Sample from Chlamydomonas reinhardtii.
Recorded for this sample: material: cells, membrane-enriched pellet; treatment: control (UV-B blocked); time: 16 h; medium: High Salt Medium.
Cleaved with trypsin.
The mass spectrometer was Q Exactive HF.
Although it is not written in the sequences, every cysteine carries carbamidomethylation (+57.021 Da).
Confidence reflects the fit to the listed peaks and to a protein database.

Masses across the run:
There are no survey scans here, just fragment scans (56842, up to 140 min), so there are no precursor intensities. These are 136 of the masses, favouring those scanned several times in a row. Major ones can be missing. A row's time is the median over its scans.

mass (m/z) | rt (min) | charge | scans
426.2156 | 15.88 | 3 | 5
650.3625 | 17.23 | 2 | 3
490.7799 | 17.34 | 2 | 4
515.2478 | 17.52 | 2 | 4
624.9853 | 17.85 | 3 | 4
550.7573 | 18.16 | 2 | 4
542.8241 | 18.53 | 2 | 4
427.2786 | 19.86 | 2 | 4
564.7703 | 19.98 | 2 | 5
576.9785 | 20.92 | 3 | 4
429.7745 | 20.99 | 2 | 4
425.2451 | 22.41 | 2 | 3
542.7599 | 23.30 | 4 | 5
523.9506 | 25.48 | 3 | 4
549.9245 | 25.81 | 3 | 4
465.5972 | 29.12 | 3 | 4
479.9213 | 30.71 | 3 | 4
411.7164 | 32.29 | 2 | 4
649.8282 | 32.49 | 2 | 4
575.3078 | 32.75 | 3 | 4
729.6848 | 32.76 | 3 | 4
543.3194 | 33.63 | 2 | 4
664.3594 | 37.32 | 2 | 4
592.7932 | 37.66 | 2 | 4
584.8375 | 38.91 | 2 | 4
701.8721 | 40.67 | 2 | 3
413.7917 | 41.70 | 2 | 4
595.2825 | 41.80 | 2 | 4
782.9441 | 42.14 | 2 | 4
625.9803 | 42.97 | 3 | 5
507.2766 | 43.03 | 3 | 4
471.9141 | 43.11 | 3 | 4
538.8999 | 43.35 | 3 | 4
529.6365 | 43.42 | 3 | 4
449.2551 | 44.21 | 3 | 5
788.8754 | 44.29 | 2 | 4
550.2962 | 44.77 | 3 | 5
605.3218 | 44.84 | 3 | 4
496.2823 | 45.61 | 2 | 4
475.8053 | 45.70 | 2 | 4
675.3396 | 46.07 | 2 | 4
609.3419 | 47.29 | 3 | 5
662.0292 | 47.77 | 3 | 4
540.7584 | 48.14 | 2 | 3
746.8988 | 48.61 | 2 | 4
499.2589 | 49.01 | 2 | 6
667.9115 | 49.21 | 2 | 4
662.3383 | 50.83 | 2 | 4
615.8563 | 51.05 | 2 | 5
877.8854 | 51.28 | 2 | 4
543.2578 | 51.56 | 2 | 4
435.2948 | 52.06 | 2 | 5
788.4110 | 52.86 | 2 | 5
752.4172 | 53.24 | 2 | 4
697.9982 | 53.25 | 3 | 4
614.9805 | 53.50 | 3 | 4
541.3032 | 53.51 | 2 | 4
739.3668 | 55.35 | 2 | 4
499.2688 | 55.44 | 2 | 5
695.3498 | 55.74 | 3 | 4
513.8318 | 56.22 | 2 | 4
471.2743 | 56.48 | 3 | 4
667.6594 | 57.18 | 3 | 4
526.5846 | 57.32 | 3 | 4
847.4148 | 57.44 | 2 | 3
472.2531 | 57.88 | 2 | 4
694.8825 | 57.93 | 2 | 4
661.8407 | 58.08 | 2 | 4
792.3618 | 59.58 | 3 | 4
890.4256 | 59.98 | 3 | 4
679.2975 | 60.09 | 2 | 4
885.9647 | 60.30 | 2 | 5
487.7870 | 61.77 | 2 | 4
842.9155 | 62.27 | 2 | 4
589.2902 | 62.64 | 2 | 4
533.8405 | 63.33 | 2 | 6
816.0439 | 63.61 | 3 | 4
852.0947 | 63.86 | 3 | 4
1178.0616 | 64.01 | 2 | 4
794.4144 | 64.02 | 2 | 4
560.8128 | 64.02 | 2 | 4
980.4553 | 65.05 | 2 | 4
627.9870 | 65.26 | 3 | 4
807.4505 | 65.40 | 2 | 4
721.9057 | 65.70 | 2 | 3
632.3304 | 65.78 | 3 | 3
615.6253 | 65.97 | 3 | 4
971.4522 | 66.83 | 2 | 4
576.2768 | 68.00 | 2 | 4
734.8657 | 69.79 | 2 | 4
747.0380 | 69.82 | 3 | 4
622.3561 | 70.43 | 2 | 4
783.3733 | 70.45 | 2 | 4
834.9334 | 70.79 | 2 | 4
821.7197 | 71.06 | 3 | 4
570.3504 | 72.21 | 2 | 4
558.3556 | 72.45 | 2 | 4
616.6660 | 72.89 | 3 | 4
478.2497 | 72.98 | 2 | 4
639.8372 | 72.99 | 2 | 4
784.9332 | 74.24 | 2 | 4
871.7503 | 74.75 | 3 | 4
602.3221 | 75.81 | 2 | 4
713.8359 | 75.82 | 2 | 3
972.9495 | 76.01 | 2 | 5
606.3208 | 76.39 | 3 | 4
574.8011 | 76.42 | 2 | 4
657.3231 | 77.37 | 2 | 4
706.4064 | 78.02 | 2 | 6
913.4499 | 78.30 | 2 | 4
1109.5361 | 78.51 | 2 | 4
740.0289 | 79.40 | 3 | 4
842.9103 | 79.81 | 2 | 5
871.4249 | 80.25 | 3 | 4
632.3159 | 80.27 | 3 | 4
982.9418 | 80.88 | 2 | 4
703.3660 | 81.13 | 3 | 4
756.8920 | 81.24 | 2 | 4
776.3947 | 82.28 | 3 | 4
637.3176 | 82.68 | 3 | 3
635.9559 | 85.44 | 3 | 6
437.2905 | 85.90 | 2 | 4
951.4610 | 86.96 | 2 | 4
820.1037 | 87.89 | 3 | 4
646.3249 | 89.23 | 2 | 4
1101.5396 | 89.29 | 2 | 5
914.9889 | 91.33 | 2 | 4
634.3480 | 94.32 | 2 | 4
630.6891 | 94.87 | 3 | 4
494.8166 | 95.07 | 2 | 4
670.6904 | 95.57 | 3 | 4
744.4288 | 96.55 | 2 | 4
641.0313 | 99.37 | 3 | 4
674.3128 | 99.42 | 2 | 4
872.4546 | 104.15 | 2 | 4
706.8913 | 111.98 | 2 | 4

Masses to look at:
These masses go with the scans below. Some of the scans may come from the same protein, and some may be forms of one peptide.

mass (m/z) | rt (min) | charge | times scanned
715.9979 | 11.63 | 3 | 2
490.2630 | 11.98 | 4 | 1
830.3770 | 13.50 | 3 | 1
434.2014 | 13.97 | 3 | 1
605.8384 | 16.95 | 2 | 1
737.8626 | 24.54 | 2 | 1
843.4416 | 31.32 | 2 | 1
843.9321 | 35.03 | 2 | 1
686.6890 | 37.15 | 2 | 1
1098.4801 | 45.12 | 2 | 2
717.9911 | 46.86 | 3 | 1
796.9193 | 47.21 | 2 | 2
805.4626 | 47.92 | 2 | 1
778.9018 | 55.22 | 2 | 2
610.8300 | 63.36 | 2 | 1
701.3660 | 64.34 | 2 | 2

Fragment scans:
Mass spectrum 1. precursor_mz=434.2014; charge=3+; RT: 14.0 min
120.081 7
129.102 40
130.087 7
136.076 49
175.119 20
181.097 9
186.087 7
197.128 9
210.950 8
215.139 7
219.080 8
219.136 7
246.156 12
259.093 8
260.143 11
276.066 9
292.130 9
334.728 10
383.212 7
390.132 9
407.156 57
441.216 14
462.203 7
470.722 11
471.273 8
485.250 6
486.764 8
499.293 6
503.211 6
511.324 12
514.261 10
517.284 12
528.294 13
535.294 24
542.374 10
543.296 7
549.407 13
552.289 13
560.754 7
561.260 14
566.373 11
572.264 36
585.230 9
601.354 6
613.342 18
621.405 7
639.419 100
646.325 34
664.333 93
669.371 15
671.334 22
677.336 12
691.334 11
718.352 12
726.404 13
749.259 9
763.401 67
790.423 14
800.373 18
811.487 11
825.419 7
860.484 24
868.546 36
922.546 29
Labelled peaks:
535.294	y4
664.333	y5
763.401	y6
292.130	b2
407.156	b3
129.102	y1-H2O
130.087	y1-NH3
517.284	y4-H2O
646.325	y5-H2O
560.754	y9-NH3(2+)
390.132	b3-NH3
136.076	Y immonium
Proposed peptide: YQDMVEEMKK (very high)
From: 14-3-3-like protein (erb14, Q7X7A7)

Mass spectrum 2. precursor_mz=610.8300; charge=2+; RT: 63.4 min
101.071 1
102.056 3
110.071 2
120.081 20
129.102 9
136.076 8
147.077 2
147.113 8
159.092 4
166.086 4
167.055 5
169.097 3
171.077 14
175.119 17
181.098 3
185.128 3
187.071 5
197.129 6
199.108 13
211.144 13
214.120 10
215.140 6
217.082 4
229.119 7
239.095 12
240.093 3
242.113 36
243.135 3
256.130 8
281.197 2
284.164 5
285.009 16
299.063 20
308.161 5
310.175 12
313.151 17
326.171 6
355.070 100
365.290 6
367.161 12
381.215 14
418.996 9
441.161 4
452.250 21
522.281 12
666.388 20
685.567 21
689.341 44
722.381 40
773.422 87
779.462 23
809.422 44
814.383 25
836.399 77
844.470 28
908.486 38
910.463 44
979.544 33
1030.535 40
Labelled peaks:
147.113	y1
310.175	y2
381.215	y3
452.250	y4
666.388	y6
779.462	y7
979.544	y9
171.077	b2
242.113	b3
313.151	b4
129.102	y1-H2O
214.120	a3
102.056	E immonium
136.076	Y immonium
Proposed peptide: [+27.9949]-AAAAELTLAAYK (high)
From: 14-3-3-like protein (erb14, Q7X7A7)

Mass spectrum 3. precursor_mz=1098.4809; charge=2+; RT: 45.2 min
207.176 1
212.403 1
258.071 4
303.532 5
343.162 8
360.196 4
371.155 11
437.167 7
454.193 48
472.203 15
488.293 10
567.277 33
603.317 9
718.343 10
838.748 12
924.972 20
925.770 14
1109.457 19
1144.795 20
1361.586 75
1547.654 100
Labelled peaks:
360.196	y3
488.293	y4
603.317	y5
718.343	y6
258.071	b2
371.155	b3
472.203	b4
1361.586	y12-CH4SO
1547.654	y13-CH4SO
454.193	b4-H2O
567.277	b5-H2O
343.162	a3
Proposed peptide: [+27.9949]-DNLTLWTSEM[+15.9949]QDDDKNRA (low)
From: 14-3-3-like protein (erb14, Q7X7A7), if the peptide is right

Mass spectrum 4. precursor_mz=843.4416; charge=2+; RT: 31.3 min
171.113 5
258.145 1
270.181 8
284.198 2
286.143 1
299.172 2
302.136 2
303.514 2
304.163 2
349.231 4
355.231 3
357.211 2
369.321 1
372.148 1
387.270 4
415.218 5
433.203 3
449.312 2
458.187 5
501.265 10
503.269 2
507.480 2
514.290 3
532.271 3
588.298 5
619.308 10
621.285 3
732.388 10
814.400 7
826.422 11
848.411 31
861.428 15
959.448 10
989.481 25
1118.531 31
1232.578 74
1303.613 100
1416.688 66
Labelled peaks:
304.163	y2
433.203	y3
532.271	y4
619.308	y5
732.388	y6
861.428	y7
989.481	y8
1118.531	y9
1232.578	y10
1303.613	y11
1416.688	y12
171.113	b2
270.181	b3
284.198	int. AVL
299.172	int. LAN
355.231	int. AVLA
372.148	int. NEQ
Proposed peptide: VAVLANEQELSVEER (very high)
From: 14-3-3-like protein (erb14, Q7X7A7)

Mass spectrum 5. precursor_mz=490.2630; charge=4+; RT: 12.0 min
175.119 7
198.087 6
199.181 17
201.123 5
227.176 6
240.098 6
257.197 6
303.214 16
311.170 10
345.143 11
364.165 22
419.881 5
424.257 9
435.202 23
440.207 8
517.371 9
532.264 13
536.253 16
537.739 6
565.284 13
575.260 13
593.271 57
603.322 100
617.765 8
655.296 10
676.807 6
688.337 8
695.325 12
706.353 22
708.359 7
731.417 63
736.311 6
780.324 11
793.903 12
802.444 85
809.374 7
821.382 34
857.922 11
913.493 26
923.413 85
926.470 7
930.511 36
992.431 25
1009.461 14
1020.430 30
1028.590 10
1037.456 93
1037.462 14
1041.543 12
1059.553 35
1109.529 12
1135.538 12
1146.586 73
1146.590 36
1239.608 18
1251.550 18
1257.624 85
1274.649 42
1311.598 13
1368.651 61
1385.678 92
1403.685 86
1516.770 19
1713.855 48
Labelled peaks:
175.119	y1
303.214	y2
603.322	y5
731.417	y6
930.511	y8
1059.553	y9
1146.586	y10
1274.649	y11
1403.685	y12
1516.770	y13
227.176	b2
913.493	y8-NH3
1041.543	y9-H2O
565.284	y10-NH3(2+)
1257.624	y11-NH3
1385.678	y12-H2O
1713.855	y15-H2O
857.922	y15-NH3(2+)
424.257	b4-H2O
199.181	a2
201.123	int. SI
345.143	int. EQS
Proposed peptide: ILQSIEQSEQAKGNEKR (very high)
From: 14-3-3-like protein (erb14, Q7X7A7)
Probably co-isolated: TGVHHYGGNNVDLGTACGK/4 at m/z 489.98, with y3 364.165, y4 435.202, b5 532.264, y5 536.253, y6 593.271, b6 695.325, y7 706.353, b8 809.374, y8 821.382, b9 923.413, b10 1037.456, b12 1251.550

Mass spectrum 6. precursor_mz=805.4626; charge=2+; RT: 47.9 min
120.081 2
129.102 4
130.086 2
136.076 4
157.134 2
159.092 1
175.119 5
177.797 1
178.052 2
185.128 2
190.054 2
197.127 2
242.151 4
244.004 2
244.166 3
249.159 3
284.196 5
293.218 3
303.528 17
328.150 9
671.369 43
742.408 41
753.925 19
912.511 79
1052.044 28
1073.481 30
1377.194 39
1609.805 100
Labelled peaks:
244.166	y2
671.369	y7
742.408	y8
912.511	y10
284.196	b3
129.102	y1-H2O
130.086	y1-NH3
242.151	int. GLA
Proposed peptide: VAIAETLGLAPGATTPK (high)
From: Fe-hydrogenase (hyd1, Q9FYU1)

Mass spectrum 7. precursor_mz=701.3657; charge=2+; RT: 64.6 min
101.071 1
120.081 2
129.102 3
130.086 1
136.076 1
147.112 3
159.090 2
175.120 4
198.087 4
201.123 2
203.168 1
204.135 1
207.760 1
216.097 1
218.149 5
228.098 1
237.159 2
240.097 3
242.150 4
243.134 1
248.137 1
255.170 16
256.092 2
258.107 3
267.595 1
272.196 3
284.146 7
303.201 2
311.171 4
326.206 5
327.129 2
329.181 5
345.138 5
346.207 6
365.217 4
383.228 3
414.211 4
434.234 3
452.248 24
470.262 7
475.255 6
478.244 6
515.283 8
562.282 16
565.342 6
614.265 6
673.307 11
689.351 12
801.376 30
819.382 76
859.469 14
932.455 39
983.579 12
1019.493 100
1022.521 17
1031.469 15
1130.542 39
Labelled peaks:
147.112	y1
218.149	y2
346.207	y3
475.255	y4
562.282	y5
819.382	y7
932.455	y8
1019.493	y9
255.170	b2
383.228	b3
470.262	b4
129.102	y1-H2O
130.086	y1-NH3
201.123	y2-NH3
329.181	y3-NH3
673.307	y6-NH3
801.376	y7-H2O
1130.542	y10-NH3
237.159	b2-H2O
365.217	b3-H2O
452.248	b4-H2O
198.087	int. QS-H2O
216.097	int. QS
240.097	int. EQ-H2O
242.150	int. LQ
243.134	int. IE
258.107	int. EQ
327.129	int. EQS-H2O
345.138	int. EQS
101.071	Q immonium
Proposed peptide: [+27.9949]-ILQSIEQSEQAK (high)
From: 14-3-3-like protein (erb14, Q7X7A7)

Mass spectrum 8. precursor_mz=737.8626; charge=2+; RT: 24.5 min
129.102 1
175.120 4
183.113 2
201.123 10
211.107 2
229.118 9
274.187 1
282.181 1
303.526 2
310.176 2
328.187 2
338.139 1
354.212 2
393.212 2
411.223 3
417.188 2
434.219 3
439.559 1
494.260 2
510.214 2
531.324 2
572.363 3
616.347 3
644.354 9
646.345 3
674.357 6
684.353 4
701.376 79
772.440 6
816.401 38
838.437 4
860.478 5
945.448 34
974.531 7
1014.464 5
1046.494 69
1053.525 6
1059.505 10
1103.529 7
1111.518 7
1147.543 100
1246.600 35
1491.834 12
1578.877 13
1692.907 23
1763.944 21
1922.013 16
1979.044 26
Labelled peaks:
175.120	y1
274.187	y2
434.219	y3
644.354	y5
701.376	y6
816.401	y7
945.448	y8
1046.494	y9
1147.543	y10
1246.600	y11
229.118	b2
328.187	b3
417.188	y3-NH3
684.353	y6-NH3
211.107	b2-H2O
310.176	b3-H2O
411.223	b4-H2O
201.123	a2
Proposed peptide: EVVTTEDGPLCVR (very high)
From: Plant heme peroxidase family profile domain-containing protein (CHLRE_05g233900v5, A8JG56)

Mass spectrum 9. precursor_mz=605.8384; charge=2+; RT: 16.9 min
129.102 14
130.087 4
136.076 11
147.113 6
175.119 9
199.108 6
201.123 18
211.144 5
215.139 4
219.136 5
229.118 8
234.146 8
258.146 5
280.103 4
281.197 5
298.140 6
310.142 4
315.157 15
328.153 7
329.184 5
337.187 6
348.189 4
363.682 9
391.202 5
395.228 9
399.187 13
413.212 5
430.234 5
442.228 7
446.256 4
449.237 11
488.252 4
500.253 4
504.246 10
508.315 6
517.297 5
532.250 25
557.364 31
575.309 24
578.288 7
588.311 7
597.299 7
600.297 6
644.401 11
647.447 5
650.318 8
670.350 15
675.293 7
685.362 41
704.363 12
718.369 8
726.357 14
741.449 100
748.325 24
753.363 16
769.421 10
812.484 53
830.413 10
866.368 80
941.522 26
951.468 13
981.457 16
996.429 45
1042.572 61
Labelled peaks:
147.113	y1
234.146	y2
557.364	y5
644.401	y6
741.449	y7
812.484	y8
941.522	y9
1042.572	y10
399.187	b4
129.102	y1-H2O
130.087	y1-NH3
298.140	int. EAP
328.153	int. PTE
395.228	int. PSPL
508.315	int. PSPLI
Proposed peptide: APTEAPSPLISK (very high)
From: Uncharacterized protein (CHLRE_06g268800v5, A0A2K3DN83)

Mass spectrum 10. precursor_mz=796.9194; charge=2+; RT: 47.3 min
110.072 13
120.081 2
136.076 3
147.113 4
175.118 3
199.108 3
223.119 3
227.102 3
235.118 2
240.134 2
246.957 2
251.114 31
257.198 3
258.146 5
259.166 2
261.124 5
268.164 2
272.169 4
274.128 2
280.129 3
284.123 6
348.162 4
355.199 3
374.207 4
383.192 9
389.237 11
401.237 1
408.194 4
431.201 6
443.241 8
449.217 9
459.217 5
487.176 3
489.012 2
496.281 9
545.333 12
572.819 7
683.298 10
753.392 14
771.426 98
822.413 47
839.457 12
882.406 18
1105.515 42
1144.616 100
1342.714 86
Labelled peaks:
147.113	y1
389.237	y3
545.333	y5
771.426	y7
1144.616	y10
572.819	y10(2+)
1342.714	y12
251.114	b2
348.162	b3
449.217	b4
822.413	b7
1105.515	b10
258.146	y2-H2O
431.201	b4-H2O
223.119	a2
199.108	int. PT
227.102	int. PE
235.118	int. HP
261.124	int. PY
284.123	int. PEG
374.207	int. PYL
383.192	int. PEGV
110.072	H immonium
136.076	Y immonium
Proposed peptide: [+42.0106]-AHPTPYLPEGVLEK (very high)
From: TLC domain-containing protein (CHLRE_08g358531v5, A0A2K3DG53)

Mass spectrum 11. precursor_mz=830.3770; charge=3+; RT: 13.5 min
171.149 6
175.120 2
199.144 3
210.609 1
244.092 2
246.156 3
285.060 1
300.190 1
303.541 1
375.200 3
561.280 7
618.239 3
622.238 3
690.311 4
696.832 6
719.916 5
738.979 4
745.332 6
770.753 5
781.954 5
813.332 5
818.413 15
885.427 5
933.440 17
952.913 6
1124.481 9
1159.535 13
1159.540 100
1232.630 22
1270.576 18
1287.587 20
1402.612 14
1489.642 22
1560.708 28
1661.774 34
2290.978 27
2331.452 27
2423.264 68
Labelled peaks:
175.120	y1
246.156	y2
375.200	y3
561.280	y4
690.311	y5
818.413	y6
933.440	y7
1159.540	y9
1287.587	y10
1402.612	y11
1489.642	y12
745.332	y12(2+)
1560.708	y13
952.913	y16(2+)
2290.978	y20
199.144	b2
300.190	b3
1270.576	y10-NH3
171.149	a2
244.092	int. NE
Proposed peptide: VVTGNNNETASDQPEDKEWEAR (very high)
From: Protein kinase domain-containing protein (CHLRE_16g649100v5, A0A2K3CSP4)

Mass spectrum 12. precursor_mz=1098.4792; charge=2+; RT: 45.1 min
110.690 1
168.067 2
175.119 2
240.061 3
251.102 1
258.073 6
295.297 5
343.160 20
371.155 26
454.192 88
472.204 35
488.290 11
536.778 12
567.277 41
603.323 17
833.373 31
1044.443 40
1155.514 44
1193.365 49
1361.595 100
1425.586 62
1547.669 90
Labelled peaks:
488.290	y4
603.323	y5
833.373	y7
1425.586	y12
258.073	b2
371.155	b3
472.204	b4
1361.595	y12-CH4SO
1547.669	y13-CH4SO
240.061	b2-H2O
454.192	b4-H2O
567.277	b5-H2O
343.160	a3
Proposed peptide: [+27.9949]-DNLTLWTSEM[+15.9949]QDDDKNRA (low)
From: 14-3-3-like protein (erb14, Q7X7A7), if the peptide is right

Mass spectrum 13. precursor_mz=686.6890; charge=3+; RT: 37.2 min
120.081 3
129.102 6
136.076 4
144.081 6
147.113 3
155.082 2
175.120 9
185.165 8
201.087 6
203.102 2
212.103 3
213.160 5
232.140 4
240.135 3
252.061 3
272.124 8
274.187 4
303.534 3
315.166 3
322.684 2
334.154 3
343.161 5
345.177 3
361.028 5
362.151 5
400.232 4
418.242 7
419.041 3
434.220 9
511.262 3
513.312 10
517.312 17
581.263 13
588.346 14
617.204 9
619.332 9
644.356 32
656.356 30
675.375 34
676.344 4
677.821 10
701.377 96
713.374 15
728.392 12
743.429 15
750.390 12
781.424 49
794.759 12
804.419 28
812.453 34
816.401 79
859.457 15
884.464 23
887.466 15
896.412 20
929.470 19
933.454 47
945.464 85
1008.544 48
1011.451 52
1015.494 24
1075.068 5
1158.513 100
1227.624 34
Compared with scan 8, this peptide measures about 583.33 Da heavier. Recurring here: that scan's y1, y2, y3, y5, y6 and y7. Shifted by that mass: scan 8's b2 to 812.453 (b8 here).
Labelled peaks:
175.120	y1
274.187	y2
434.220	y3
644.356	y5
322.684	y5(2+)
701.377	y6
816.401	y7
201.087	b2
272.124	b3
343.161	b4
713.374	b7
812.453	b8
804.419	b16-NH3(2+)
315.166	a4
Proposed peptide: AEAAIKEVVTTEDGPLCVR (very high)
From: Plant heme peroxidase family profile domain-containing protein (CHLRE_05g233900v5, A8JG56)

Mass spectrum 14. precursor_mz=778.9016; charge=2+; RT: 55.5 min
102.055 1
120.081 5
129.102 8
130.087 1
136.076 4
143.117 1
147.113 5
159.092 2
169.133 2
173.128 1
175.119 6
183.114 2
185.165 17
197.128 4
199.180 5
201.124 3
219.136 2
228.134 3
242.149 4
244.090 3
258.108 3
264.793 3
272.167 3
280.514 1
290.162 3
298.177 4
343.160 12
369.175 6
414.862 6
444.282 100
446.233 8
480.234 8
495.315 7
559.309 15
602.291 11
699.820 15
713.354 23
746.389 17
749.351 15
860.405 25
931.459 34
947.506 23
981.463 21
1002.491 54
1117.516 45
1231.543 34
Labelled peaks:
147.113	y1
444.282	y4
559.309	y5
860.405	y7
931.459	y8
1002.491	y9
1117.516	y10
129.102	y1-H2O
130.087	y1-NH3
713.354	y13-H2O(2+)
981.463	b9-NH3
185.165	a2
169.133	int. PV-CO
173.128	int. VT-CO
183.114	int. VT-H2O
197.128	int. PV
201.124	int. VT
228.134	int. LN
258.108	int. DAA
298.177	int. PVT
343.160	int. LND
159.092	W immonium
Proposed peptide: LVLNDAADWDPVTK (very high)
From: Plant heme peroxidase family profile domain-containing protein (CHLRE_05g233900v5, A8JG56)

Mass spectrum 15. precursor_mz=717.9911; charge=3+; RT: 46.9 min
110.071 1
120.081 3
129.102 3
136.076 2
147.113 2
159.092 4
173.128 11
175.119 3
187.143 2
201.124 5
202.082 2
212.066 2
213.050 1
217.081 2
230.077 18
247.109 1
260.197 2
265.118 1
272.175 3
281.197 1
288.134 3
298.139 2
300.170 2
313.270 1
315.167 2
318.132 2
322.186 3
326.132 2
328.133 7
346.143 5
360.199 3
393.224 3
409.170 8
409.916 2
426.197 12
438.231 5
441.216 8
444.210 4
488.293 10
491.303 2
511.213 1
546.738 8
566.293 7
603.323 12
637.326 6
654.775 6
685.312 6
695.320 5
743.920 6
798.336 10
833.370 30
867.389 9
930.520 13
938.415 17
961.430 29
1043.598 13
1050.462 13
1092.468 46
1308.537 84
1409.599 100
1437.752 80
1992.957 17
Labelled peaks:
360.199	y3
488.293	y4
603.323	y5
833.370	y7
961.430	y8
1092.468	y9
546.738	y9(2+)
1308.537	y11
654.775	y11(2+)
1409.599	y12
798.336	y13(2+)
230.077	b2
444.210	b4
212.066	b2-H2O
213.050	b2-NH3
326.132	b3-NH3
426.197	b4-H2O
202.082	a2
315.167	a3
217.081	int. SE
272.175	int. LW-CO
288.134	int. WT
300.170	int. LW
159.092	W immonium
Proposed peptide: DNLTLWTSEMQDDDKNRA (very high)
From: 14-3-3-like protein (erb14, Q7X7A7)
Probably co-isolated: SLEYFSEVKEADDAGAFGSK/3 at m/z 717.33, with y1 147.113, b2 201.124, y4 438.231, y6 566.293, y7 637.326, y10 938.415

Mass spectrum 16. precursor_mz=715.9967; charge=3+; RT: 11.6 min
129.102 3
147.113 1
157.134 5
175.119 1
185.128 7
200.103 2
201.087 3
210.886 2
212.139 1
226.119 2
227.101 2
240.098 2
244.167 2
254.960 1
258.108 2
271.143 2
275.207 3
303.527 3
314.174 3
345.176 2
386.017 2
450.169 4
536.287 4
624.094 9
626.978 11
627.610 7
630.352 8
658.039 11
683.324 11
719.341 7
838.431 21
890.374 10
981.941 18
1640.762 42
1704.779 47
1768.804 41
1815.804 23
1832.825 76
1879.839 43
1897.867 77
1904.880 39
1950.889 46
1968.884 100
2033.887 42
Labelled peaks:
147.113	y1
275.207	y2
1704.779	y13
1832.825	y14
185.128	b2
314.174	b3
129.102	y1-H2O
1640.762	y13-CH4SO
1815.804	y14-NH3
1897.867	y15-CH4SO
157.134	a2
Proposed peptide: IAEQSERYQDM[+15.9949]VEEM[+15.9949]KK (high)
From: 14-3-3-like protein (erb14, Q7X7A7)

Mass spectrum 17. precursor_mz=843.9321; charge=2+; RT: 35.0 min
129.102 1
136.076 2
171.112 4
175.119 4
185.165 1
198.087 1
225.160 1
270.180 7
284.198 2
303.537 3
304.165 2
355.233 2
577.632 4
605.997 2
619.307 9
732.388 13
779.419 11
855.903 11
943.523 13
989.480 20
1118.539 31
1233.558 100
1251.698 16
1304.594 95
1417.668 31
Against scan 4, this peptide measures about 0.98 Da heavier. Recurring here: scan 4's b2, b3, y2, y5, y6, y8 and y9. Shifted by that mass: scan 4's y10 to 1233.558, y11 to 1304.594, y12 to 1417.668.
Labelled peaks:
175.119	y1
304.165	y2
619.307	y5
732.388	y6
989.480	y8
1118.539	y9
1233.558	y10
1304.594	y11
1417.668	y12
171.112	b2
270.180	b3
284.198	int. AVL
355.233	int. AVLA
Proposed peptide: VAVLAN[+0.9840]EQELSVEER (very high)
From: 14-3-3-like protein (erb14, Q7X7A7)

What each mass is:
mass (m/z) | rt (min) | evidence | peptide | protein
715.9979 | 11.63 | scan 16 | IAEQSERYQDM[+15.9949]VEEM[+15.9949]KK | erb14
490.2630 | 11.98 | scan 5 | ILQSIEQSEQAKGNEKR | erb14
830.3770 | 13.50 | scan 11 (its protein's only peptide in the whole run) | VVTGNNNETASDQPEDKEWEAR | Protein kinase domain-containing protein (A0A2K3CSP4) (rests on one peptide)
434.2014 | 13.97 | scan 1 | YQDMVEEMKK | erb14
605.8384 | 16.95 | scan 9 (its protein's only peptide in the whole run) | APTEAPSPLISK | Uncharacterized protein (A0A2K3DN83) (rests on one peptide)
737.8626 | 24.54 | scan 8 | EVVTTEDGPLCVR | Plant heme peroxidase family profile domain-containing protein (A8JG56)
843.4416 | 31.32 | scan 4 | VAVLANEQELSVEER | erb14
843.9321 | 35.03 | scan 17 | VAVLAN[+0.9840]EQELSVEER | erb14
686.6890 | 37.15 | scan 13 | AEAAIKEVVTTEDGPLCVR | Plant heme peroxidase family profile domain-containing protein (A8JG56)
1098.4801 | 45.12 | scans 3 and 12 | [+27.9949]-DNLTLWTSEM[+15.9949]QDDDKNRA (only a guess) | erb14, if the peptide is right
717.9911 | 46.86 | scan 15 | DNLTLWTSEMQDDDKNRA | erb14
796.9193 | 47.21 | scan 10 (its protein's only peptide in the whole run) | [+42.0106]-AHPTPYLPEGVLEK | TLC domain-containing protein (A0A2K3DG53) (rests on one peptide)
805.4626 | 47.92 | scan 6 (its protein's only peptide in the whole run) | VAIAETLGLAPGATTPK | hyd1 (rests on one peptide)
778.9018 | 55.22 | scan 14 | LVLNDAADWDPVTK | Plant heme peroxidase family profile domain-containing protein (A8JG56)
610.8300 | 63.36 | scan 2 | [+27.9949]-AAAAELTLAAYK | erb14
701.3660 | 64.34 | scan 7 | [+27.9949]-ILQSIEQSEQAK | erb14

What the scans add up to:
- Scans 1, 2, 4, 5, 7, 15, 16 and 17: 7 peptides of 14-3-3-like protein (erb14, Q7X7A7). These scans cover residues 16-47, 67-83, 147-158 and 230-247 of its 247 residues. Scans 3 and 12 may belong here too.
- Scans 8, 13 and 14: 3 peptides of Plant heme peroxidase family profile domain-containing protein (CHLRE_05g233900v5, A8JG56). These scans cover residues 89-121 of its 347 residues.